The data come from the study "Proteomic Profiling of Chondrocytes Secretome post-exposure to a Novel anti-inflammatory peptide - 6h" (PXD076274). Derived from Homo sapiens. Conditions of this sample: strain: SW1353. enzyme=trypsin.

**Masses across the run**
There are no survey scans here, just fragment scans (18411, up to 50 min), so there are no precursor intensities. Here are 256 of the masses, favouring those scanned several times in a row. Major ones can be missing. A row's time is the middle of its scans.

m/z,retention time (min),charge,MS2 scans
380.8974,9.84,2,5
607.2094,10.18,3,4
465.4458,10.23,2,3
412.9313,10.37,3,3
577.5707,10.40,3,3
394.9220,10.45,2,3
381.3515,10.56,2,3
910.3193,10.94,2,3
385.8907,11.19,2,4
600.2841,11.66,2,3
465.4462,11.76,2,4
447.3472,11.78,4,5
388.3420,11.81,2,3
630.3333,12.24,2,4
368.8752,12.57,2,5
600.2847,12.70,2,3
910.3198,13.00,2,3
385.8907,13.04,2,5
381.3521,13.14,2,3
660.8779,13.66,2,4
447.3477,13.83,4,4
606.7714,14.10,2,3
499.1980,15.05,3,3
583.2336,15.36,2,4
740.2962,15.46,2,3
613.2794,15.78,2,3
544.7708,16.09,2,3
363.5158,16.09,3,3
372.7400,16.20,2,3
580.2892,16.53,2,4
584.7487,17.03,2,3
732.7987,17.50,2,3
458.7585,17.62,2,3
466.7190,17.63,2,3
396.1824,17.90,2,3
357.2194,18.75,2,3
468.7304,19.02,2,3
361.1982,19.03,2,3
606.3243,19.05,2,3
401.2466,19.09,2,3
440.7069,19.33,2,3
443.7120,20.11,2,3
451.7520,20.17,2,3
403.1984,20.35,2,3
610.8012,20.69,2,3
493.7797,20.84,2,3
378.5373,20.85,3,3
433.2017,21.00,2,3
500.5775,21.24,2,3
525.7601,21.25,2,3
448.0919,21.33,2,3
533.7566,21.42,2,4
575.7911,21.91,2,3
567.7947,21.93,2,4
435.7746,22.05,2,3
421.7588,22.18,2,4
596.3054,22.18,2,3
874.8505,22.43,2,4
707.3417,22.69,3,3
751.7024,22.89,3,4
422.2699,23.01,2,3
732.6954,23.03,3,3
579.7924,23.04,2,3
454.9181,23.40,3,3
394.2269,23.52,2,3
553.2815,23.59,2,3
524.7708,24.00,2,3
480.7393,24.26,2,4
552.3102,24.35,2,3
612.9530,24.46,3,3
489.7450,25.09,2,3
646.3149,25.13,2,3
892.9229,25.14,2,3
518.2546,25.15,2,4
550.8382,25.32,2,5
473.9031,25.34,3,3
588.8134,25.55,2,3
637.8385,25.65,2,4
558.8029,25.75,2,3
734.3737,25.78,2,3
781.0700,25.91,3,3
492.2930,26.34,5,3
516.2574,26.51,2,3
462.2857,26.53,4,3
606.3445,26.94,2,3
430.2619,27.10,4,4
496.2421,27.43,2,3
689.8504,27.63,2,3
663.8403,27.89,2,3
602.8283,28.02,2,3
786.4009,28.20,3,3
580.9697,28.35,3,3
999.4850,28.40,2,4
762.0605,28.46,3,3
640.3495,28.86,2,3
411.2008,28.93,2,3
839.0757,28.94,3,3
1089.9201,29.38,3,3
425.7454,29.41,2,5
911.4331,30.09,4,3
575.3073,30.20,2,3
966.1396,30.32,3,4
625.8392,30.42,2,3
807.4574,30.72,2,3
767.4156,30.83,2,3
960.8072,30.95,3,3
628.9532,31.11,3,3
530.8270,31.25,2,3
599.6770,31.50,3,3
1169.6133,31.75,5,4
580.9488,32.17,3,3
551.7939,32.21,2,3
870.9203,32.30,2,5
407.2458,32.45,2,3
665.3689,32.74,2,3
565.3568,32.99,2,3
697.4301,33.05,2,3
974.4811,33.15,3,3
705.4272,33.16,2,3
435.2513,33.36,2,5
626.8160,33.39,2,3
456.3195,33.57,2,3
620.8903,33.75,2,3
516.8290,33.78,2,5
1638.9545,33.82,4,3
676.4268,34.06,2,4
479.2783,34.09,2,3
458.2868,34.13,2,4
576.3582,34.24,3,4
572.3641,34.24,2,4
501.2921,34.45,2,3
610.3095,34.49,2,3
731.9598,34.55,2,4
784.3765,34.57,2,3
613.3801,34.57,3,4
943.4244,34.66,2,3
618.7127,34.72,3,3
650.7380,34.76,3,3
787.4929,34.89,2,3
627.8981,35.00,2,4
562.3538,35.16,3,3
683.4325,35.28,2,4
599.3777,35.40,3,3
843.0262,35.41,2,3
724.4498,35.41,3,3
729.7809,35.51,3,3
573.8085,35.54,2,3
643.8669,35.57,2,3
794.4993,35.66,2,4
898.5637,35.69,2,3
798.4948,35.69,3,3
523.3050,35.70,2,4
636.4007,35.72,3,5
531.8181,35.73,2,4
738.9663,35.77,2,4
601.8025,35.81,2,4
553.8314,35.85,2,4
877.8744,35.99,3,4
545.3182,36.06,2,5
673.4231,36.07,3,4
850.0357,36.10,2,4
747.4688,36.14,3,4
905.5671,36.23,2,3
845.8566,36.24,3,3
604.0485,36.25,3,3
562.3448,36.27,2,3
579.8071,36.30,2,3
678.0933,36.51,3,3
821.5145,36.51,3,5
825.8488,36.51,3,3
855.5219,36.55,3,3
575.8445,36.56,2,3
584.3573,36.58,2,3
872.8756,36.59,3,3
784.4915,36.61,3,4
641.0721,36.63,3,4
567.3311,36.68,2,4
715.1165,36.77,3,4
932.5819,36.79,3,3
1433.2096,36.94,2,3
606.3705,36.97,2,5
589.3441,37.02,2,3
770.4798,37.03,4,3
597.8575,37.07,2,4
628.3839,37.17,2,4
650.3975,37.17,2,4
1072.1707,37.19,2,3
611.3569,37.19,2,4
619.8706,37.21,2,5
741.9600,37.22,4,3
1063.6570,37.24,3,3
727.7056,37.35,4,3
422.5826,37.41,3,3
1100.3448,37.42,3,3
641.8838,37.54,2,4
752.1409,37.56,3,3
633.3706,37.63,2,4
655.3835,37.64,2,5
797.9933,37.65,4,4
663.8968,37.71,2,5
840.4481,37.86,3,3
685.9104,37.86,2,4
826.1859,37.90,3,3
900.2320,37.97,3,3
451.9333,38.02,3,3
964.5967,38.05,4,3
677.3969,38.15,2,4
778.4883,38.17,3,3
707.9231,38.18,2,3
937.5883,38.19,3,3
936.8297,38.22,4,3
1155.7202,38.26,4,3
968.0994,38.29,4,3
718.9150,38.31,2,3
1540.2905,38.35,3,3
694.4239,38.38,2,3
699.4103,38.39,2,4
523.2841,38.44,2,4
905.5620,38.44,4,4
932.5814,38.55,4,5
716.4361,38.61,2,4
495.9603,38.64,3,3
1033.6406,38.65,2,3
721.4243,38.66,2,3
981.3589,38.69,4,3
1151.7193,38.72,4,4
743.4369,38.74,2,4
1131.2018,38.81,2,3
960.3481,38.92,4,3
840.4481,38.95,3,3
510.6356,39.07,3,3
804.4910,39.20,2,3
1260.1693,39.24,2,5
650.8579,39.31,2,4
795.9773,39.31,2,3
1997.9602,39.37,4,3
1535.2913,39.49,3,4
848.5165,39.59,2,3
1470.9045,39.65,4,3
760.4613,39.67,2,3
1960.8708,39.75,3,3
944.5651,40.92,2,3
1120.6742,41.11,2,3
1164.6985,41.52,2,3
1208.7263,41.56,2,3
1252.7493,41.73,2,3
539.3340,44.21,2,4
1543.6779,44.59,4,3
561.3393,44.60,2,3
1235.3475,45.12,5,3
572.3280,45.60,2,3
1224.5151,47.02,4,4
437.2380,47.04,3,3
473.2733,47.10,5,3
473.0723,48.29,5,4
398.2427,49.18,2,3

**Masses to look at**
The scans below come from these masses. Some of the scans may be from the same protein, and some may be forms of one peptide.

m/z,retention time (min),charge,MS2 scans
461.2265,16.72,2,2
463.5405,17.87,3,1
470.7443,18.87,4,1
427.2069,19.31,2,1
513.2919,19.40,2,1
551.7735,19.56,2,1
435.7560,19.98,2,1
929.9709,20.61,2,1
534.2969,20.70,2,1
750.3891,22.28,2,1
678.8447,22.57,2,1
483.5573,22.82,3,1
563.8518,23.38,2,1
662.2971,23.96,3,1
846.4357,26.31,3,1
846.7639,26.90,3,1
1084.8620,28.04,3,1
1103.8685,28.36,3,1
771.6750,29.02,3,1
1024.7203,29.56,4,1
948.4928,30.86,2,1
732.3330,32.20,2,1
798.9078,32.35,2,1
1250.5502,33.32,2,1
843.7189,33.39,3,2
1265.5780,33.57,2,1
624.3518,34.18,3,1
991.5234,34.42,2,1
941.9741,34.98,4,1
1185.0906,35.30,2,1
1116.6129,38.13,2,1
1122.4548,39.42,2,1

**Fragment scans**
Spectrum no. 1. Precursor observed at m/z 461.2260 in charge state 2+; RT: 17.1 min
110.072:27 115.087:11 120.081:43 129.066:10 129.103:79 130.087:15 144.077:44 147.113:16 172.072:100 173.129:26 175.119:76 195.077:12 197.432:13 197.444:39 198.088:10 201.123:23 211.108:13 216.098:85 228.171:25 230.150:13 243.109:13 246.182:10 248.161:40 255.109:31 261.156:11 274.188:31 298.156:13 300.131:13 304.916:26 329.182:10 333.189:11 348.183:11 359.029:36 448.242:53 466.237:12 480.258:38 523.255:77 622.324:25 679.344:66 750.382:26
Annotation:
147.11	y1+ +K
248.16	y2+ +T
466.24	y4+ +SM
523.26	y5+ +G
622.32	y6+ +V
679.34	y7+ +G
750.38	y8+ +A
172.07	b2+ +(cam)-GG
243.11	b3+ +A
300.13	b4+ +G
129.10	y1-H2O+
130.09	y1-NH3+
230.15	y2-H2O+
144.08	a2+
Plausible peptides:
#1 (cam)-GGAGVGSMTK: 70%
Protein: Small ribosomal subunit protein eS19 (RPS19, P39019), if the peptide is right

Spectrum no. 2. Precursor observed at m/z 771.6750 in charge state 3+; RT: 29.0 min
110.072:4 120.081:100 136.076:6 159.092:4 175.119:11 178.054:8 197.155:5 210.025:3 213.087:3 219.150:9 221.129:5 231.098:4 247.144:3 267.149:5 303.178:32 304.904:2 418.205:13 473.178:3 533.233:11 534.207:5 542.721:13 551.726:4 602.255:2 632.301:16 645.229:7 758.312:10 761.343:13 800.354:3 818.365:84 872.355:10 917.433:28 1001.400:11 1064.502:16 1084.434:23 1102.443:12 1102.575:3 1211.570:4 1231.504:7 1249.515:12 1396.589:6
Annotation:
175.12	y1+ +R
303.18	y3+ +GA
418.21	y4+ +D
533.23	y5+ +D
632.30	y6+ +V
761.34	y7+ +E
818.37	y8+ +G
917.43	y9+ +V
1064.50	y10+ +F
1211.57	y11+ +F
473.18	b4+
645.23	b6+ +GD
758.31	b7+ +L
872.36	b8+ +N
1001.40	b9+ +E
1102.44	b10+ +T
551.73	b10++
1249.52	b11+ +F
1396.59	b12+ +F
800.35	y8-H2O+
1084.43	b10-H2O+
542.72	b10-H2O++
1231.50	b11-H2O+
213.09	int(ET-H2O)
219.15	int(FV-CO)
231.10	int(ET)
247.14	int(FV)
110.07	imm. H
120.08	imm. F
136.08	imm. Y
Plausible peptides:
#1 N(deam)GYHGDLNETFFVGEVDDGAR: 98%
Protein: Methionine aminopeptidase 1 (METAP1, P53582)

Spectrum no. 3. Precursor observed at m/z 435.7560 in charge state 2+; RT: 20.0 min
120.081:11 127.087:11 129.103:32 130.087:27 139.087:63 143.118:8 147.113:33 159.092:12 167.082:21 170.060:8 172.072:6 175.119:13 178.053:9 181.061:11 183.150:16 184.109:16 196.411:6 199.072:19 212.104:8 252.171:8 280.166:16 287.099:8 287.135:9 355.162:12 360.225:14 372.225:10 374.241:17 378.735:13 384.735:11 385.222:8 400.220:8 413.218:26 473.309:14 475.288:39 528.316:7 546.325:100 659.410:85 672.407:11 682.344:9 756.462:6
Annotation:
147.11	y1+ +K
374.24	y4+ +GGI
475.29	y5+ +T
546.33	y6+ +A
659.41	y7+ +L
756.46	y8+ +P
378.74	y8++
212.10	b2+ +(cam)-GP
129.10	y1-H2O+
130.09	y1-NH3+
528.32	y6-H2O+
184.11	a2+
287.14	int(ATGG)
Plausible peptides:
#1 (cam)-GPLATGGIK: 85%
Protein: Translation machinery-associated protein 7B (TMA7B, A0A024R1R8) (or a close relative)

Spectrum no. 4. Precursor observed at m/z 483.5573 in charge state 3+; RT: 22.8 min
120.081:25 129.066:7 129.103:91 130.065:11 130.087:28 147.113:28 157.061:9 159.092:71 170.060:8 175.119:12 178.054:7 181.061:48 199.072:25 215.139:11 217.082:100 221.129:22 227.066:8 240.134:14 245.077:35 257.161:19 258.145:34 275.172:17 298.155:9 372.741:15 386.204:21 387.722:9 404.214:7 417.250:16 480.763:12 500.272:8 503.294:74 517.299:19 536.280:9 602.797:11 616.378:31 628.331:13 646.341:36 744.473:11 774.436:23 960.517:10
Annotation:
147.11	y1+ +K
275.17	y2+ +Q
404.21	y3+ +E
517.30	y4+ +L
646.34	y5+ +E
774.44	y6+ +K
387.72	y6++
960.52	y7+ +W
480.76	y7++
602.80	y9++ +DE
245.08	b2+ +DE
129.10	y1-H2O+
130.09	y1-NH3+
257.16	y2-H2O+
258.15	y2-NH3+
386.20	y3-H2O+
500.27	y4-NH3+
628.33	y5-H2O+
536.28	y8-H2O++
227.07	b2-H2O+
217.08	a2+
159.09	imm. W
Plausible peptides:
#1 DEDEWKELEQK: 99%
Protein: Protein CDV3 homolog (CDV3, Q9UKY7)

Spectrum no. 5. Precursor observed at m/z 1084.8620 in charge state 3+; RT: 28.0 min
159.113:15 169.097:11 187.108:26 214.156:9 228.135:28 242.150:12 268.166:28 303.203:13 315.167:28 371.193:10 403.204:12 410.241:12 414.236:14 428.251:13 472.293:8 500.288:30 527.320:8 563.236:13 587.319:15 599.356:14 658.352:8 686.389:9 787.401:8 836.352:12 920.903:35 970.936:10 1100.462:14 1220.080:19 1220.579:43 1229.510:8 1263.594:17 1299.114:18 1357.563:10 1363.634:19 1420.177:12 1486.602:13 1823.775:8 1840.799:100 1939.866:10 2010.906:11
Annotation:
403.20	y4+
563.24	y5+ +C(cam)
836.35	y7+ +C(cam)I
1100.46	y9+ +TY
1229.51	y10+ +E
1357.56	y11+ +Q
1486.60	y12+ +E
1840.80	y15+ +PEK
920.90	y15++
1939.87	y16+ +V
2010.91	y17+ +A
1220.08	y21++
1263.59	y22++ +S
1299.11	y23++ +A
1363.63	y24++ +E
1420.18	y25++ +L
187.11	b2+ +VS
414.24	b4+ +VQ
527.32	b5+ +L
1823.78	y15-NH3+
169.10	b2-H2O+
268.17	b3-H2O+
159.11	a2+
214.16	int(QL-CO)
228.14	int(VQ)
242.15	int(QL)
315.17	int(SVQ)
371.19	int(QLE)
428.25	int(SVQL)
500.29	int(PAFLA)
599.36	int(PAFLAV)
1220.58	y21++ 13C
Plausible peptides:
#1 VSVQLEASPAFLAVPEKEQETYC(cam)IC(cam)GNGR: 99%
Protein: Alpha-2-macroglobulin (A2M, Q7SIH1, Bos taurus), a common contaminant

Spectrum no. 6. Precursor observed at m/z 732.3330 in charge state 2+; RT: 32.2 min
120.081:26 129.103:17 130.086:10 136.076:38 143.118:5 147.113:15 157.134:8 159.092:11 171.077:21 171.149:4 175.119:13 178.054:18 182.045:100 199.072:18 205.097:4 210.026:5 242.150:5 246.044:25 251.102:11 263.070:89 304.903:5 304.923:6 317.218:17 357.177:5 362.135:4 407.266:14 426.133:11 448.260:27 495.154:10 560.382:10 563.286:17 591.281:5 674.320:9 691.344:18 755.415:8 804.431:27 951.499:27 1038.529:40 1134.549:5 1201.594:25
Annotation:
147.11	y1+ +K
317.22	y3+ +GL
448.26	y4+ +M
563.29	y5+ +D
691.34	y6+ +Q
804.43	y7+ +L
951.50	y8+ +F
1038.53	y9+ +S
1201.59	y10+ +Y
263.07	b2+ +DM(ox)
426.13	b3+ +Y
129.10	y1-H2O+
130.09	y1-NH3+
674.32	y6-NH3+
199.07	b2-CH4SO+
362.14	b3-CH4SO+
495.15	b4-H2O+
242.15	int(LQ)
251.10	int(YS)
357.18	int(LQD)
120.08	imm. F
136.08	imm. Y
Plausible peptides:
#1 DM(ox)YSFLQDMGLK: 99%
Protein: Alpha-2-macroglobulin (A2M, Q7SIH1, Bos taurus), a common contaminant

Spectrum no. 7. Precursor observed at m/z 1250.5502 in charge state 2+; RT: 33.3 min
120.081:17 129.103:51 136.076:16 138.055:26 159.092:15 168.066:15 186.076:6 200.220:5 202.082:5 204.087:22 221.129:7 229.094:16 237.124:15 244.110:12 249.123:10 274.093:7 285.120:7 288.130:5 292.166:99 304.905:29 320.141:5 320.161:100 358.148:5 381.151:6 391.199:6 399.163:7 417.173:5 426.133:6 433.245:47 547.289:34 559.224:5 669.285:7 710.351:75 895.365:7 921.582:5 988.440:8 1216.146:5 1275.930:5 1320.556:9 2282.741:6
Annotation:
237.12	y2+ +FA
320.16	b2+ +(cam)-VY
433.25	b3+ +I
547.29	b4+ +N
710.35	b5+ +Y
988.44	b7+ +YD
1320.56	b10+ +M(ox)NA
129.10	a1+
292.17	a2+
202.08	int(NS)
221.13	int(TF-CO)
229.09	int(NN)
244.11	int(GW)
249.12	int(TF)
391.20	int(YIN)
417.17	int(NNST)
426.13	int(YDM(ox))
120.08	imm. F
136.08	imm. Y
159.09	imm. W
Plausible peptides:
#1 (cam)-VYINYYDM(ox)NAANVGWNNSTFA: 40%
Protein: Macrophage migration inhibitory factor (MIF, P14174), if the peptide is right

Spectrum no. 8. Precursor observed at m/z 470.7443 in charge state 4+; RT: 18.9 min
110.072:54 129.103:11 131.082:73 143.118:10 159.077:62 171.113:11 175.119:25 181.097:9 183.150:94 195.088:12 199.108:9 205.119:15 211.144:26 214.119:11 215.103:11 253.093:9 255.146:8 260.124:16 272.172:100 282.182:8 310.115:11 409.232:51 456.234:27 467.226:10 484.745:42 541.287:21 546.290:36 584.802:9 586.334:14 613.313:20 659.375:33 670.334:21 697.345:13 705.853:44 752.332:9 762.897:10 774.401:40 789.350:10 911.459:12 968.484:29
Annotation:
131.08	y3++ +GGK
968.48	b8+
484.75	b8++
541.29	b9++ +L
129.10	y1-H2O+
110.07	imm. H
Plausible peptides:
#1 IFHIVENDLYIDFGGK: 60%
Protein: Small ribosomal subunit protein bS1m (MRPS28, Q9Y2Q9), if the peptide is right

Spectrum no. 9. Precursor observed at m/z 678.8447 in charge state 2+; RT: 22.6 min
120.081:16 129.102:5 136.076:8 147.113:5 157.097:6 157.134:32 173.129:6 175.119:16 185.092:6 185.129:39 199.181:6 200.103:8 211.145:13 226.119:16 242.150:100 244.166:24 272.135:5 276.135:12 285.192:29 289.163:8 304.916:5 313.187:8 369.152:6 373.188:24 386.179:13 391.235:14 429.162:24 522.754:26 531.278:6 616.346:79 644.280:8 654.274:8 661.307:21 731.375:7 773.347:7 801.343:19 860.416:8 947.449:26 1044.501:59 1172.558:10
Annotation:
147.11	y1+ +K
244.17	y2+ +P
391.24	y3+ +F
616.35	y5+ +PQ
731.38	y6+ +D
860.42	y7+ +E
947.45	y8+ +S
1044.50	y9+ +P
522.75	y9++
1172.56	y11+ +GA
185.13	b2+ +LA
242.15	b3+ +G
313.19	b4+ +A
129.10	y1-H2O+
157.13	a2+
285.19	a4+
157.10	int(PS-CO)
185.09	int(PS)
200.10	int(AGA)
226.12	int(PQ)
276.14	int(QF)
373.19	int(PQF)
429.16	int(PSED)
654.27	int(PSEDPQ)
120.08	imm. F
Plausible peptides:
#1 LAGAPSEDPQFPK: 99%
Protein: Sulfhydryl oxidase 1 (QSOX1, O00391)

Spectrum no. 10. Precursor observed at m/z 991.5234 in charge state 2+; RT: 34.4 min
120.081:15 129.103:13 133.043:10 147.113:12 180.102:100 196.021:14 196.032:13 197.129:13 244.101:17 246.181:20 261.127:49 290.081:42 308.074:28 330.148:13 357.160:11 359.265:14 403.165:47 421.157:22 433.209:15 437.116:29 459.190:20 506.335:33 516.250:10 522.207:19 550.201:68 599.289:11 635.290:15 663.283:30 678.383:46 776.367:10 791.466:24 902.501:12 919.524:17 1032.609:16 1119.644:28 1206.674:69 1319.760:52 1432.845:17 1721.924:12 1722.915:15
Annotation:
147.11	y1+ +K
246.18	y2+ +V
359.27	y3+ +L
506.34	y4+ +F
678.38	y6+ +GD
791.47	y7+ +I
919.52	y8+ +Q
1032.61	y9+ +L
1119.64	y10+ +S
1206.67	y11+ +S
1319.76	y12+ +L
1432.85	y13+ +I
1721.92	y15+ +C(cam)E
261.13	b2+ +IM(ox)
421.16	b3+ +C(cam)
550.20	b4+ +E
663.28	b5+ +I
776.37	b6+ +L
129.10	y1-H2O+
902.50	y8-NH3+
197.13	b2-CH4SO+
357.16	b3-CH4SO+
599.29	b5-CH4SO+
522.21	a4+
635.29	a5+
290.08	int(C(cam)E)
308.07	int(M(ox)C(cam))
403.17	int(C(cam)EI)
433.21	int(IGDF)
437.12	int(M(ox)C(cam)E)
516.25	int(C(cam)EIL)
120.08	imm. F
133.04	imm. C(cam)
1722.92	y15+ 13C
Plausible peptides:
#1 IM(ox)C(cam)EILSSLQIGDFLVK: 99%
Protein: Histidine--tRNA ligase, cytoplasmic (HARS1, P12081)

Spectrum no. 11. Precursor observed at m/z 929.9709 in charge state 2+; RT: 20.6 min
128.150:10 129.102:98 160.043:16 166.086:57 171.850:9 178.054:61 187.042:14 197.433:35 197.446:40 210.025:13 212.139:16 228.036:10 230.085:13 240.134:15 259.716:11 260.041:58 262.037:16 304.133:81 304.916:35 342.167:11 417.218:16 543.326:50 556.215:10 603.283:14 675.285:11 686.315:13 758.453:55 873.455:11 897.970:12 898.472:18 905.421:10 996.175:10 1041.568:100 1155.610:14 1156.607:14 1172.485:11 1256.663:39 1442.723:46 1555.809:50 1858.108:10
Annotation:
543.33	y5+
758.45	y7+ +SK
1041.57	y10+ +PAD
1155.61	y11+ +N
1256.66	y12+ +T
1442.72	y14+ +GE
1555.81	y15+ +L
304.13	b2+ +(cam)-VM(ox)
417.22	b3+ +L
603.28	b5+ +GE
240.13	b2-CH4SO+
686.32	b6-H2O+
129.10	a1+
897.97	p-CH4SO++
898.47	p-CH4SO++ 13C
1156.61	y11+ 13C
Plausible peptides:
#1 (cam)-VM(ox)LGETNPADSKPGTIR: 35%
Protein: Nucleoside diphosphate kinase B (NME2, P22392) (or a close relative), if the peptide is right

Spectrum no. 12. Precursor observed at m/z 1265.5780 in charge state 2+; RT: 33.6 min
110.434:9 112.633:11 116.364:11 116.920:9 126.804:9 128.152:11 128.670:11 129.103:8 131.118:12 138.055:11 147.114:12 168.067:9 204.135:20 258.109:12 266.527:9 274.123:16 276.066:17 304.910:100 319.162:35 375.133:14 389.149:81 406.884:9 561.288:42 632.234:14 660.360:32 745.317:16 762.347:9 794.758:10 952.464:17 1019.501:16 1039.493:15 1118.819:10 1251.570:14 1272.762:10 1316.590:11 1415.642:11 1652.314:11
Annotation:
147.11	y1+ +K
204.14	y2+ +G
319.16	y3+ +D
561.29	y5+ +EI
660.36	y6+ +V
952.46	y8+ +YE
1039.49	y9+ +S
274.12	b2+ +LC(cam)
389.15	b3+ +D
745.32	b7+
129.10	y1-H2O+
1251.57	y11-CH4SO+
258.11	int(QE)
276.07	int(C(cam)D)
375.13	int(C(cam)DV)
Plausible peptides:
#1 LC(cam)DVGEAIQEVM(ox)ESYEVEIDGK at M+1: 90%
Protein: Methionine aminopeptidase 2 (METAP2, P50579)

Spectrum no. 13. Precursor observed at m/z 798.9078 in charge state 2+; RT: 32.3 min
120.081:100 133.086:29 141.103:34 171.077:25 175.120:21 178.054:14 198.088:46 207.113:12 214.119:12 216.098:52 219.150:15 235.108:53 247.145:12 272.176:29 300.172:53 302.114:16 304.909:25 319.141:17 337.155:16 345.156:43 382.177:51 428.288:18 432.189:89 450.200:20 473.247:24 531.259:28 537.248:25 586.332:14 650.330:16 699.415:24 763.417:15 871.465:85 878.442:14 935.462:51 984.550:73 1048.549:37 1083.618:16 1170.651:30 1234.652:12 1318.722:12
Annotation:
175.12	y1+ +R
537.25	y5+
650.33	y6+ +L
763.42	y7+ +I
878.44	y8+ +D
935.46	y9+ +G
1048.55	y10+ +L
1234.65	y12+ +SV
216.10	b2+ +(cam)-AS
450.20	b4+ +FS
473.25	y5-CH4SO+
586.33	y6-CH4SO+
699.42	y7-CH4SO+
871.47	y9-CH4SO+
984.55	y10-CH4SO+
1083.62	y11-CH4SO+
1170.65	y12-CH4SO+
198.09	b2-H2O+
345.16	b3-H2O+
432.19	b4-H2O+
531.26	b5-H2O+
207.11	int(SF-CO)
235.11	int(SF)
120.08	imm. F
Plausible peptides:
#1 (cam)-ASFSVLGDILGSAM(ox)R: 70%
Protein: Alpha-2-macroglobulin (A2M, Q7SIH1, Bos taurus), a common contaminant, if the peptide is right

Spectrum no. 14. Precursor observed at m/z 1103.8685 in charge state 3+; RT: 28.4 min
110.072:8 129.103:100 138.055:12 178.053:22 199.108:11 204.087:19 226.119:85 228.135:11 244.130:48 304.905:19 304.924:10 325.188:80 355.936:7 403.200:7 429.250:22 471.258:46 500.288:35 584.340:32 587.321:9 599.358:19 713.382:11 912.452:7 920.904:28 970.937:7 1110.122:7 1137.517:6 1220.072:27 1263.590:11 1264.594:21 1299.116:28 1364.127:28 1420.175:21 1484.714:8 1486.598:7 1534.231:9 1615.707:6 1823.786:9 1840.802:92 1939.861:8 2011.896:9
Annotation:
403.20	y4+
1486.60	y12+
1840.80	y15+ +PEK
920.90	y15++
1939.86	y16+ +V
1220.07	y21++
1263.59	y22++ +S
1299.12	y23++ +A
1420.18	y25++ +LE
244.13	b2+ +(cam)-VS
471.26	b4+ +VQ
584.34	b5+ +L
713.38	b6+ +E
1823.79	y15-NH3+
226.12	b2-H2O+
325.19	b3-H2O+
129.10	a1+
228.14	int(VQ)
429.25	int(PAFL)
500.29	int(PAFLA)
599.36	int(PAFLAV)
Plausible peptides:
#1 (cam)-VSVQLEASPAFLAVPEKEQETYC(cam)IC(cam)GNGR: 40%
Protein: Alpha-2-macroglobulin (A2M, Q7SIH1, Bos taurus), a common contaminant, if the peptide is right

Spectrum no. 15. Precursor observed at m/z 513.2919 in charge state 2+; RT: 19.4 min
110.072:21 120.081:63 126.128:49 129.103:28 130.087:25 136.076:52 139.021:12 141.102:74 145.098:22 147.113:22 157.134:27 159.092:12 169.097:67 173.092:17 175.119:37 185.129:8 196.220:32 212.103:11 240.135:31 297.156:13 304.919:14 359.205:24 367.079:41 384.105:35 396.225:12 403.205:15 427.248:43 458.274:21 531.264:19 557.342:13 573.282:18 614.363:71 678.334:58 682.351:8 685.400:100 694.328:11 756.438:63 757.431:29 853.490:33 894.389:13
Annotation:
175.12	y1+ +R
359.21	y3+ +PS
458.27	y4+ +V
557.34	y5+ +V
614.36	y6+ +G
685.40	y7+ +A
756.44	y8+ +A
853.49	y9+ +P
427.25	y9++
173.09	b2+ +TA
145.10	a2+
240.14	int(APA)
297.16	int(PAAG)
396.23	int(PAAGV)
Plausible peptides:
#1 TAPAAGVVPSR: 99%
Protein: Microtubule-associated protein 4 (MAP4, P27816)

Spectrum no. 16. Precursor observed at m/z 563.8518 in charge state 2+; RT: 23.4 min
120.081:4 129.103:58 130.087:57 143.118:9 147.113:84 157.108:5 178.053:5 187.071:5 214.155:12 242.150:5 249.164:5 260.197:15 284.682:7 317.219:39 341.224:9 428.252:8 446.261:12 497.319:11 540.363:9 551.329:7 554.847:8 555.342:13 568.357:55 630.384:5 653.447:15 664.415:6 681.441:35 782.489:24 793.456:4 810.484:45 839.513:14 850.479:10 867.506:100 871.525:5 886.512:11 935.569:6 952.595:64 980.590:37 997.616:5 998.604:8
Annotation:
147.11	y1+ +K
260.20	y2+ +L
317.22	y3+ +G
446.26	y4+ +E
630.38	y6+ +AL
871.53	y8+ +LQ
497.32	b4+
568.36	b5+ +A
284.68	b5++
681.44	b6+ +L
341.22	b6++
810.48	b7+ +E
867.51	b8+ +G
980.59	b9+ +L
129.10	y1-H2O+
130.09	y1-NH3+
428.25	y4-H2O+
551.33	b5-NH3+
664.42	b6-NH3+
793.46	b7-NH3+
850.48	b8-NH3+
540.36	a5+
653.45	a6+
782.49	a7+
839.51	a8+
952.60	a9+
554.85	p-H2O++
555.34	p-NH3++
187.07	int(EG)
214.16	int(LQ-CO)
242.15	int(LQ)
Plausible peptides:
#1 RVLQALEGLK: 99%
Protein: Small ribosomal subunit protein eS19 (RPS19, P39019)

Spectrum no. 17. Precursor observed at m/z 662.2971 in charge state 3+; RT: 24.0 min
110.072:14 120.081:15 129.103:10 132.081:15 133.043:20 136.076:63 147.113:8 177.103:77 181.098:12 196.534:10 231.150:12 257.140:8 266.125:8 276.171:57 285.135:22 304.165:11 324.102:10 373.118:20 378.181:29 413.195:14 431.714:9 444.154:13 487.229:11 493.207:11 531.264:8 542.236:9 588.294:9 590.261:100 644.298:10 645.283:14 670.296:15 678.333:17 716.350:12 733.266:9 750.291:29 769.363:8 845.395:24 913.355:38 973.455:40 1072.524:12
Annotation:
147.11	y1+ +K
378.18	y3+ +C(cam)A
493.21	y4+ +D
590.26	y5+ +P
750.29	y6+ +C(cam)
913.36	y7+ +Y
304.17	b2+ +(cam)-FV
588.29	b4+ +FH
716.35	b5+ +Q
845.40	b6+ +E
973.46	b7+ +Q
487.23	b7++
1072.52	b8+ +V
129.10	y1-H2O+
733.27	y6-NH3+
177.10	a1+
276.17	a2+
257.14	int(FH-CO)
266.13	int(HQ)
285.14	int(FH)
324.10	int(YC(cam))
373.12	int(C(cam)PD)
413.20	int(FHQ)
444.15	int(PDC(cam)A)
542.24	int(FHQE)
110.07	imm. H
120.08	imm. F
133.04	imm. C(cam)
136.08	imm. Y
Plausible peptides:
#1 (cam)-FVFHQEQVYC(cam)PDC(cam)AK: 65%
Protein: Isoform 1 of Four and a half LIM domains protein 1 (FHL1, Q13642-1) (or a close relative), if the peptide is right

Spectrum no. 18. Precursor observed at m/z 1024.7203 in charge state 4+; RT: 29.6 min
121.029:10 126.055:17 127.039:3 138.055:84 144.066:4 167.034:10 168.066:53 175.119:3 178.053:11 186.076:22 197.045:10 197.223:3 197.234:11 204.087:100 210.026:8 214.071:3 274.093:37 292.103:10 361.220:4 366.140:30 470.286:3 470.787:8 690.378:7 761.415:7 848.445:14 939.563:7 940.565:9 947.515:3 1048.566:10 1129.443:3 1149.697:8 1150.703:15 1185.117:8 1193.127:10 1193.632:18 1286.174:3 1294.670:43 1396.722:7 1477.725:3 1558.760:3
Annotation:
175.12	y1+ +R
361.22	y3+ +SV
690.38	y6+ +SLE
761.42	y7+ +A
848.45	y8+ +S
947.52	y9+ +V
1048.57	y10+ +T
138.06	oxonium HexNAc fragment
144.07	oxonium HexNAc fragment
168.07	oxonium HexNAc-2H2O
186.08	oxonium HexNAc-H2O
204.09	oxonium HexNAc
274.09	oxonium NeuAc-H2O
292.10	oxonium NeuAc
366.14	oxonium HexHexNAc
1193.13	Y0++
1294.67	Y1++
1193.63	Y0++ 13C
Plausible peptides:
#1 GC(cam)LLLSHLN(HexNAc3Hex5NeuAc1)ETVTVSASLESVR: 90%
Protein: Alpha-2-macroglobulin (A2M, Q7SIH1, Bos taurus), a common contaminant

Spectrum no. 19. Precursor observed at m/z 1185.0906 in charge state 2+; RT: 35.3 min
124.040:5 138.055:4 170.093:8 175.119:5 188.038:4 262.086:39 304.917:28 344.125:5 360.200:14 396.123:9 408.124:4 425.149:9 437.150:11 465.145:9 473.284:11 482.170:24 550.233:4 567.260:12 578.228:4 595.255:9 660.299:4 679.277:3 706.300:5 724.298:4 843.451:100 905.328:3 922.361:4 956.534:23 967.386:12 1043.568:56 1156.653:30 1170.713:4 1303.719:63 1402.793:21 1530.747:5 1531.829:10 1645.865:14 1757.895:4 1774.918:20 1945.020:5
Annotation:
175.12	y1+ +R
360.20	y3+ +NA
473.28	y4+ +L
843.45	y7+ +PC(cam)I
956.53	y8+ +L
1043.57	y9+ +S
1156.65	y10+ +L
1303.72	y11+ +F
1402.79	y12+ +V
1531.83	y13+ +E
1645.87	y14+ +N
1774.92	y15+ +E
1945.02	y17+ +GI
262.09	b2+ +(cam)-GM(ox)
425.15	b3+ +Y
482.17	b4+ +G
595.26	b5+ +I
724.30	b6+ +E
967.39	b8+ +NE
1757.90	y15-NH3+
660.30	b6-CH4SO+
567.26	a5+
Plausible peptides:
#1 (cam)-GM(ox)YGIENEVFLSLPC(cam)ILNAR: 80%
Protein: L-lactate dehydrogenase B chain (LDHB, P07195), if the peptide is right

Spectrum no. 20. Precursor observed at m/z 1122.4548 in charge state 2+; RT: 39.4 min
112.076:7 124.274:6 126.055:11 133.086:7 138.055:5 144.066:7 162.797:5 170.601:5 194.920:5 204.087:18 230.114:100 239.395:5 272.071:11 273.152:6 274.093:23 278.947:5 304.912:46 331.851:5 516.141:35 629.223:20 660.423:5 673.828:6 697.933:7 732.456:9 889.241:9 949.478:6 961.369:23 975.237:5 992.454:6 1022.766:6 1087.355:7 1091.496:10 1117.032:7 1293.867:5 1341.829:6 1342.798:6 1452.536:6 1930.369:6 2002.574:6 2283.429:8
Annotation:
230.11	y2+ +PN
272.07	b2+ +(pyro)-QC(cam)
516.14	b4+ +ED
629.22	b5+ +L
961.37	b8+ +ANF
1452.54	b12+
Plausible peptides:
#1 (pyro)-QC(cam)EDLANFTENM(ox)VVFGC(cam)PN: 90%
Protein: Complement C3 (C3, Q2UVX4, Bos taurus), a common contaminant

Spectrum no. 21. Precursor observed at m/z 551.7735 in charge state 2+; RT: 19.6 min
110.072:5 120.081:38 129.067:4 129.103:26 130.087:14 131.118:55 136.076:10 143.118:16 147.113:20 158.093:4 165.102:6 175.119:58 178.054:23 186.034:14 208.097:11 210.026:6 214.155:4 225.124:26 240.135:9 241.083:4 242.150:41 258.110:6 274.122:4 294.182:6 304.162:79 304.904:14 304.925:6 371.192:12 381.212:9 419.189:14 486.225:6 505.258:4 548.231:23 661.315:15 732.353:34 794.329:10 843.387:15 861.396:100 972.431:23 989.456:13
Annotation:
175.12	y1+ +R
304.16	y2+ +E
419.19	y3+ +D
548.23	y4+ +E
661.32	y5+ +L
732.35	y6+ +A
861.40	y7+ +E
989.46	y8+ +Q
242.15	b2+ +LQ
371.19	b3+ +E
158.09	y1-NH3+
843.39	y7-H2O+
972.43	y8-NH3+
486.23	y8-H2O++
225.12	b2-NH3+
214.16	a2+
258.11	int(QE)
Plausible peptides:
#1 LQEALEDER: 99%
Protein: Switch-associated protein 70 (SWAP70, Q9UH65)

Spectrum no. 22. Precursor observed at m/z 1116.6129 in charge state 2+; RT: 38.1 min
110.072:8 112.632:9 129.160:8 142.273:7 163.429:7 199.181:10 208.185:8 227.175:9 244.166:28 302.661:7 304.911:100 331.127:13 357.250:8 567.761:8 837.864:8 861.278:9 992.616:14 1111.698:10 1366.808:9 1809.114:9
Annotation: nothing assigned
Plausible peptides: no reliable match

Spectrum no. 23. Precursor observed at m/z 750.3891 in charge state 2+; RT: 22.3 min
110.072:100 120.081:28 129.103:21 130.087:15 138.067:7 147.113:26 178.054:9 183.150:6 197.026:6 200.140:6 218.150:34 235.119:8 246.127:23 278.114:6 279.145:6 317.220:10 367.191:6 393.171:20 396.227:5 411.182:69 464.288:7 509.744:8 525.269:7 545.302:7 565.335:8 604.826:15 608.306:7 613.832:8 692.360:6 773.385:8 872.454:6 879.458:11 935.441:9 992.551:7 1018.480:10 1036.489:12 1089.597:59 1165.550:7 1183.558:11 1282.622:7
Annotation:
147.11	y1+ +K
218.15	y2+ +A
317.22	y3+ +V
464.29	y4+ +F
565.34	y5+ +T
879.46	y8+ +ANE
992.55	y9+ +L
1089.60	y10+ +P
545.30	y10++
613.83	y11++ +H
411.18	b3+ +C(cam)LH
692.36	b6+ +PLA
935.44	b8+ +NE
1036.49	b9+ +T
1183.56	b10+ +F
1282.62	b11+ +V
129.10	y1-H2O+
130.09	y1-NH3+
200.14	y2-H2O+
604.83	y11-H2O++
393.17	b3-H2O+
1018.48	b9-H2O+
509.74	b9-H2O++
1165.55	b10-H2O+
246.13	a2+
235.12	int(HP)
396.23	int(PLAN)
525.27	int(PLANE)
110.07	imm. H
120.08	imm. F
Plausible peptides:
#1 C(cam)LHPLANETFVAK: 99%
Protein: Isoform 1 of Four and a half LIM domains protein 1 (FHL1, Q13642-1) (or a close relative)

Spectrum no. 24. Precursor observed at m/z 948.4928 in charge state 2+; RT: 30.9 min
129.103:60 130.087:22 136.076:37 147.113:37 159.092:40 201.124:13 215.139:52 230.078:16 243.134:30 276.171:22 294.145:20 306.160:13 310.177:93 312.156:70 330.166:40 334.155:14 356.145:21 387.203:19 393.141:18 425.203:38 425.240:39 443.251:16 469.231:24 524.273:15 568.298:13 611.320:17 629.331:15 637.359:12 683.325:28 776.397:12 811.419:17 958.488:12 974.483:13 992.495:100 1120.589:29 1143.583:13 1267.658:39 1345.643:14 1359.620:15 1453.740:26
Annotation:
147.11	y1+ +K
310.18	y2+ +Y
425.20	y3+ +D
524.27	y4+ +V
637.36	y5+ +L
992.50	y8+ +PEE
1120.59	y9+ +K
1267.66	y10+ +F
1453.74	y11+ +W
243.13	b2+ +EI
330.17	b3+ +S
443.25	b4+ +L
629.33	b5+ +W
776.40	b6+ +F
129.10	y1-H2O+
130.09	y1-NH3+
974.48	y8-H2O+
312.16	b3-H2O+
425.24	b4-H2O+
611.32	b5-H2O+
215.14	a2+
201.12	int(IS)
276.17	int(FK)
306.16	int(WF-CO)
334.16	int(WF)
356.15	int(PEE)
387.20	int(SLW)
469.23	int(PEEL)
568.30	int(PEELV)
683.33	int(PEELVD)
136.08	imm. Y
159.09	imm. W
Plausible peptides:
#1 EISLWFKPEELVDYK: 99%
Protein: Nucleoside diphosphate kinase B (NME2, P22392)

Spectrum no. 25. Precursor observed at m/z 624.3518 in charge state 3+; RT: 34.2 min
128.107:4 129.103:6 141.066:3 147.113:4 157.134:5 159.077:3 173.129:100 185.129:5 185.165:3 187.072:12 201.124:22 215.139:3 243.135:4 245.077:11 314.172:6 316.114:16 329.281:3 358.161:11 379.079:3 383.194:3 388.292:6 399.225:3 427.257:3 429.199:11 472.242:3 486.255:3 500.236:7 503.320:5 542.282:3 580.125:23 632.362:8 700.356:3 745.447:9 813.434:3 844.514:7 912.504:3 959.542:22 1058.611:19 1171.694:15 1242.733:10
Annotation:
147.11	y1+ +K
388.29	y3+ +KL
503.32	y4+ +D
632.36	y5+ +E
745.45	y6+ +L
844.51	y7+ +V
959.54	y8+ +D
1058.61	y9+ +V
1171.69	y10+ +L
1242.73	y11+ +A
201.12	b2+ +SL
700.36	b7+
813.43	b8+ +L
912.50	b9+ +V
129.10	y1-H2O+
173.13	a2+
157.13	int(LA-CO)
159.08	int(AD-CO)
185.13	int(LA)
187.07	int(AD)
215.14	int(EL-CO)
243.14	int(EL)
245.08	int(DE)
314.17	int(ELA)
316.11	int(ADE)
358.16	int(DEL)
399.23	int(ALVD)
427.26	int(ELAL)
429.20	int(LADE)
486.26	int(LEDK)
Plausible peptides:
#1 SLADELALVDVLEDKLK: 99%
Protein: L-lactate dehydrogenase B chain (LDHB, P07195)

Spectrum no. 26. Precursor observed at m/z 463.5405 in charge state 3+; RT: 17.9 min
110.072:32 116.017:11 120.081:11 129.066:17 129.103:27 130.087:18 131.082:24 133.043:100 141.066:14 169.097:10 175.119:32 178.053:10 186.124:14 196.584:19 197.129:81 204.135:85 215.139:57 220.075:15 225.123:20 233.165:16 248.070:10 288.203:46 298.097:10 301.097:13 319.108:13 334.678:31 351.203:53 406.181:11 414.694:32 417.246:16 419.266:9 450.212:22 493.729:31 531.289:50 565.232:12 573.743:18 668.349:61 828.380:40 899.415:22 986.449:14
Annotation:
288.20	y2+ +RL
417.25	y3+ +E
531.29	y4+ +N
668.35	y5+ +H
334.68	y5++
828.38	y6+ +C(cam)
414.69	y6++
899.42	y7+ +A
450.21	y7++
986.45	y8+ +S
493.73	y8++
573.74	y9++ +C(cam)
406.18	y6-NH3++
565.23	y9-NH3++
225.12	b2-H2O+
215.14	a2+
220.08	int(C(cam)S-CO)
248.07	int(C(cam)S)
298.10	int(C(cam)H)
301.10	int(C(cam)SA-H2O)
319.11	int(C(cam)SA)
110.07	imm. H
133.04	imm. C(cam)
Plausible peptides:
#1 ELC(cam)SAC(cam)HNERL: 99%
Protein: Sulfhydryl oxidase 1 (QSOX1, O00391)

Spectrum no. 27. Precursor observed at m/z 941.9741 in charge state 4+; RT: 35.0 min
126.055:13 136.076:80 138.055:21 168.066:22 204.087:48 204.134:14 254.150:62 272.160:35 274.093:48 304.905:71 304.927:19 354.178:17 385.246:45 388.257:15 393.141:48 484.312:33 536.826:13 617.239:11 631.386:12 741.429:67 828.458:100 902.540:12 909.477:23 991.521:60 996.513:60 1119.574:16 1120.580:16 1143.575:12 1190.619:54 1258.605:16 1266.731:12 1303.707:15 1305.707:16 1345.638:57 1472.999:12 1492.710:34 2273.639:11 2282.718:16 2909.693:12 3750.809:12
Annotation:
204.13	y2+ +GK
388.26	y4+ +LA
741.43	y7+ +PQQ
828.46	y8+ +S
991.52	y9+ +Y
1119.57	y10+ +Q
1190.62	y11+ +A
1303.71	y12+ +L
909.48	y18++
272.16	b3+ +ASL
385.25	b4+ +L
484.31	b5+ +V
254.15	b3-H2O+
354.18	int(PQQ)
136.08	imm. Y
1120.58	y10+ 13C
Plausible peptides:
#1 ASLLVSNQNGNM(ox)YTSSVYGSLASVLAQYSPQQLAGK at M+2: 60%
#2 ASLLVSNQN(deam)GNM(ox)YTSSVYGSLASVLAQYSPQQLAGK at M+1: 20%
Protein: Hydroxymethylglutaryl-CoA synthase, cytoplasmic (HMGCS1, Q01581), if the peptide is right

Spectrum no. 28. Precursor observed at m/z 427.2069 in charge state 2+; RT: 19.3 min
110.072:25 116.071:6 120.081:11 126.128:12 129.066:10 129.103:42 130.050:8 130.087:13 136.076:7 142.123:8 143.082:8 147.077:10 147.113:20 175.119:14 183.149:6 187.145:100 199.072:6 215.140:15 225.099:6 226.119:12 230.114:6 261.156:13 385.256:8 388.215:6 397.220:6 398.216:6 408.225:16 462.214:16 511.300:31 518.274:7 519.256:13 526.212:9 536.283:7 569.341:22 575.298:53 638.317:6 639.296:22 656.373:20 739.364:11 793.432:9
Annotation:
147.11	y1+ +K
261.16	y2+ +N
408.23	y3+ +F
536.28	y4+ +Q
130.05	b1+ +(ac)-S
129.10	y1-H2O+
130.09	y1-NH3+
518.27	y4-H2O+
519.26	y4-NH3+
199.07	b2-H2O+
120.08	imm. F
Plausible peptides:
#1 (ac)-SSTQFNK: 99%
Protein: Calponin-2 (CNN2, Q99439)

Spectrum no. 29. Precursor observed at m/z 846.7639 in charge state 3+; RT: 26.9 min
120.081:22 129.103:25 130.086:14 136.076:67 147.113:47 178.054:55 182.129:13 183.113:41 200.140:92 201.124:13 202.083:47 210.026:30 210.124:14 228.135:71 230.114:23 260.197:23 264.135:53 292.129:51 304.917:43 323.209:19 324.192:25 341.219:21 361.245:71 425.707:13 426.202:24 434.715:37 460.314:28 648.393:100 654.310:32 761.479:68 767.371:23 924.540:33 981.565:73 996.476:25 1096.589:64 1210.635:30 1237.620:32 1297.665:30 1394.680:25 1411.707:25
Annotation:
147.11	y1+ +K
260.20	y2+ +I
361.25	y3+ +T
460.31	y4+ +V
648.39	y6+ +ST
761.48	y7+ +L
924.54	y8+ +Y
981.57	y9+ +G
1096.59	y10+ +N(deam)
1210.64	y11+ +N
1297.67	y12+ +S
1411.71	y13+ +N
228.14	b2+ +QV
341.22	b3+ +L
129.10	y1-H2O+
130.09	y1-NH3+
1394.68	y13-NH3+
210.12	b2-H2O+
323.21	b3-H2O+
324.19	b3-NH3+
654.31	b6-NH3+
767.37	b7-H2O+
996.48	b9-H2O+
200.14	a2+
183.11	int(LS-H2O)
201.12	int(LS)
202.08	int(SN)
230.11	int(TQ)
136.08	imm. Y
Plausible peptides:
#1 QVLSNENTQLNSNN(deam)GYLSTVTIK: 98%
Protein: Complement C3 (C3, Q2UVX4, Bos taurus), a common contaminant

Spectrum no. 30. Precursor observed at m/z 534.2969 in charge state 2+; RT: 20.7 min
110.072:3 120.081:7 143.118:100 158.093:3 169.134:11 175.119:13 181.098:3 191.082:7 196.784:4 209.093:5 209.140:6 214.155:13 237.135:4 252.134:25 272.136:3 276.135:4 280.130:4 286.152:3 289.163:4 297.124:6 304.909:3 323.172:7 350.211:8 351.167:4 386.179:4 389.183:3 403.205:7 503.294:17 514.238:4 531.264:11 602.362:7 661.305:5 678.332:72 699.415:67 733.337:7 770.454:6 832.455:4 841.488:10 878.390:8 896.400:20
Annotation:
175.12	y1+ +R
503.29	y4+ +SIQ
602.36	y5+ +V
699.42	y6+ +P
350.21	y6++
770.45	y7+ +A
841.49	y8+ +A
158.09	y1-NH3+
286.15	y2-NH3+
209.09	b2-H2O+
280.13	b3-H2O+
351.17	b4-H2O+
Plausible peptides:
#1 EPAAPVSIQR: 99%
Protein: LIM and SH3 domain protein 1 (LASP1, Q14847)

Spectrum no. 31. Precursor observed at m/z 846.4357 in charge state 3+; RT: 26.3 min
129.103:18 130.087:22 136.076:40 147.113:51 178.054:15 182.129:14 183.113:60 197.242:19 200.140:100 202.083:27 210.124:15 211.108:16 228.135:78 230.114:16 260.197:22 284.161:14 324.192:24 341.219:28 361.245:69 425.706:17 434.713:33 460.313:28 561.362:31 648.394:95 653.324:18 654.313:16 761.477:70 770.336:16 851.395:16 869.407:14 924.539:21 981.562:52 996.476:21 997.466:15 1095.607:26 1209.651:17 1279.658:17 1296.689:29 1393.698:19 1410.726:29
Relative to scan 29, the neutral mass is about 0.98 Da lighter. Recurring here: that scan's y1+, y2+, y3+, y4+, y6+, y7+, y8+ and y9+. Shifted by that mass: that scan's y10+ to 1095.61, y11+ to 1209.65, y12+ to 1296.69, y13+ to 1410.73.
Annotation:
147.11	y1+ +K
260.20	y2+ +I
361.25	y3+ +T
460.31	y4+ +V
561.36	y5+ +T
648.39	y6+ +S
761.48	y7+ +L
924.54	y8+ +Y
981.56	y9+ +G
1095.61	y10+ +N
1209.65	y11+ +N
1296.69	y12+ +S
1410.73	y13+ +N
228.14	b2+ +QV
341.22	b3+ +L
129.10	y1-H2O+
130.09	y1-NH3+
1279.66	y12-NH3+
1393.70	y13-NH3+
210.12	b2-H2O+
211.11	b2-NH3+
324.19	b3-NH3+
653.32	b6-H2O+
654.31	b6-NH3+
869.41	b8-NH3+
996.48	b9-H2O+
997.47	b9-NH3+
200.14	a2+
202.08	int(SN)
230.11	int(TQ)
136.08	imm. Y
Plausible peptides:
#1 QVLSNENTQLNSNNGYLSTVTIK: 99%
Protein: Complement C3 (C3, Q2UVX4, Bos taurus), a common contaminant

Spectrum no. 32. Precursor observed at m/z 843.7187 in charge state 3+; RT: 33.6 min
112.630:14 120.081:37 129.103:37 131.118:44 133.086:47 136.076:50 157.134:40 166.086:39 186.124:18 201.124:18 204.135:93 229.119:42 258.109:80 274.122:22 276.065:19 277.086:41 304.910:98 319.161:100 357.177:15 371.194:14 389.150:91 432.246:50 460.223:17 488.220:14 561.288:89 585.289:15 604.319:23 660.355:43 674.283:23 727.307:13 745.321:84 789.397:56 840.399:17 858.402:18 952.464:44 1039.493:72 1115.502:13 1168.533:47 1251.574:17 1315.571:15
Annotation:
204.14	y2+ +GK
319.16	y3+ +D
432.25	y4+ +I
561.29	y5+ +E
660.36	y6+ +V
789.40	y7+ +E
952.46	y8+ +Y
1039.49	y9+ +S
1168.53	y10+ +E
1315.57	y11+ +M(ox)
274.12	b2+ +LC(cam)
389.15	b3+ +D
488.22	b4+ +V
674.28	b6+ +GE
745.32	b7+ +A
858.40	b8+ +I
1115.50	b10+ +QE
129.10	y1-H2O+
186.12	y2-H2O+
1251.57	y11-CH4SO+
727.31	b7-H2O+
840.40	b8-H2O+
460.22	a4+
201.12	int(EV-CO)
229.12	int(EV)
258.11	int(QE)
276.07	int(C(cam)D)
277.09	int(M(ox)E)
357.18	int(QEV)
371.19	int(IQE)
136.08	imm. Y
Plausible peptides:
#1 LC(cam)DVGEAIQEVM(ox)ESYEVEIDGK: 99%
Protein: Methionine aminopeptidase 2 (METAP2, P50579)

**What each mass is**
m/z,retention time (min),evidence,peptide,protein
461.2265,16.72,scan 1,(cam)-GGAGVGSMTK (uncertain),"RPS19, if the peptide is right"
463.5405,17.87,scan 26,ELC(cam)SAC(cam)HNERL,QSOX1
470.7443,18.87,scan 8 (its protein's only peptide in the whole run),IFHIVENDLYIDFGGK (uncertain),"MRPS28, if the peptide is right (rests on one peptide)"
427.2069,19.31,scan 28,(ac)-SSTQFNK,CNN2
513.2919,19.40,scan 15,TAPAAGVVPSR,MAP4
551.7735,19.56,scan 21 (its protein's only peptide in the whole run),LQEALEDER,SWAP70 (rests on one peptide)
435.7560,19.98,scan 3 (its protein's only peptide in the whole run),(cam)-GPLATGGIK,TMA7B (or a close relative) (rests on one peptide)
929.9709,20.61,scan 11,(cam)-VM(ox)LGETNPADSKPGTIR (only a guess),"NME2 (or a close relative), if the peptide is right"
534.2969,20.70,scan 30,EPAAPVSIQR,LASP1
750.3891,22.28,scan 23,C(cam)LHPLANETFVAK,FHL1 (or a close relative)
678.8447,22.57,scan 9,LAGAPSEDPQFPK,QSOX1
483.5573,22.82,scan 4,DEDEWKELEQK,CDV3
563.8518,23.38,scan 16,RVLQALEGLK,RPS19
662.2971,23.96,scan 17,(cam)-FVFHQEQVYC(cam)PDC(cam)AK (uncertain),"FHL1 (or a close relative), if the peptide is right"
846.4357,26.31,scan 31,QVLSNENTQLNSNNGYLSTVTIK,"C3 of Bos taurus, a contaminant"
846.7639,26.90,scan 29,QVLSNENTQLNSNN(deam)GYLSTVTIK,"C3 of Bos taurus, a contaminant"
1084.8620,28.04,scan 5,VSVQLEASPAFLAVPEKEQETYC(cam)IC(cam)GNGR,"A2M of Bos taurus, a contaminant"
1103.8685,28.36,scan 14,(cam)-VSVQLEASPAFLAVPEKEQETYC(cam)IC(cam)GNGR (only a guess),"A2M of Bos taurus, a contaminant, if the peptide is right"
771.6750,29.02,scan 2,N(deam)GYHGDLNETFFVGEVDDGAR,METAP1
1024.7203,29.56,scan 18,GC(cam)LLLSHLN(HexNAc3Hex5NeuAc1)ETVTVSASLESVR,"A2M of Bos taurus, a contaminant"
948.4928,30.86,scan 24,EISLWFKPEELVDYK,NME2
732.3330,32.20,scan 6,DM(ox)YSFLQDMGLK,"A2M of Bos taurus, a contaminant"
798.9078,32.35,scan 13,(cam)-ASFSVLGDILGSAM(ox)R (uncertain),"A2M of Bos taurus, a contaminant, if the peptide is right"
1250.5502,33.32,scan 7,(cam)-VYINYYDM(ox)NAANVGWNNSTFA (only a guess),"MIF, if the peptide is right"
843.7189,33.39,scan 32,LC(cam)DVGEAIQEVM(ox)ESYEVEIDGK,METAP2
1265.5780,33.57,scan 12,LC(cam)DVGEAIQEVM(ox)ESYEVEIDGK at M+1,METAP2
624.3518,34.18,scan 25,SLADELALVDVLEDKLK,LDHB
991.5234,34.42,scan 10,IM(ox)C(cam)EILSSLQIGDFLVK,HARS1
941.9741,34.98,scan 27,ASLLVSNQNGNM(ox)YTSSVYGSLASVLAQYSPQQLAGK at M+2 (uncertain),"HMGCS1, if the peptide is right"
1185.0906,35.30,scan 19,(cam)-GM(ox)YGIENEVFLSLPC(cam)ILNAR (uncertain),"LDHB, if the peptide is right"
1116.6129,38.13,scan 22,unknown,-
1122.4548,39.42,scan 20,(pyro)-QC(cam)EDLANFTENM(ox)VVFGC(cam)PN,"C3 of Bos taurus, a contaminant"

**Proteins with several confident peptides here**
- Scans 5, 6 and 18: 3 peptides of Alpha-2-macroglobulin (A2M, Q7SIH1, Bos taurus), a common contaminant. These scans cover residues 47-68, 667-678 and 826-854 of its 1510 residues. Scans 13 and 14 may belong here too.
- Scans 9 and 26: 2 peptides of Sulfhydryl oxidase 1 (QSOX1, O00391). These scans cover residues 488-500 and 507-517 of its 747 residues.
- Scans 20, 29 and 31: 2 peptides of Complement C3 (C3, Q2UVX4, Bos taurus), a common contaminant. These scans cover residues 67-89 and 1643-1661 of its 1661 residues.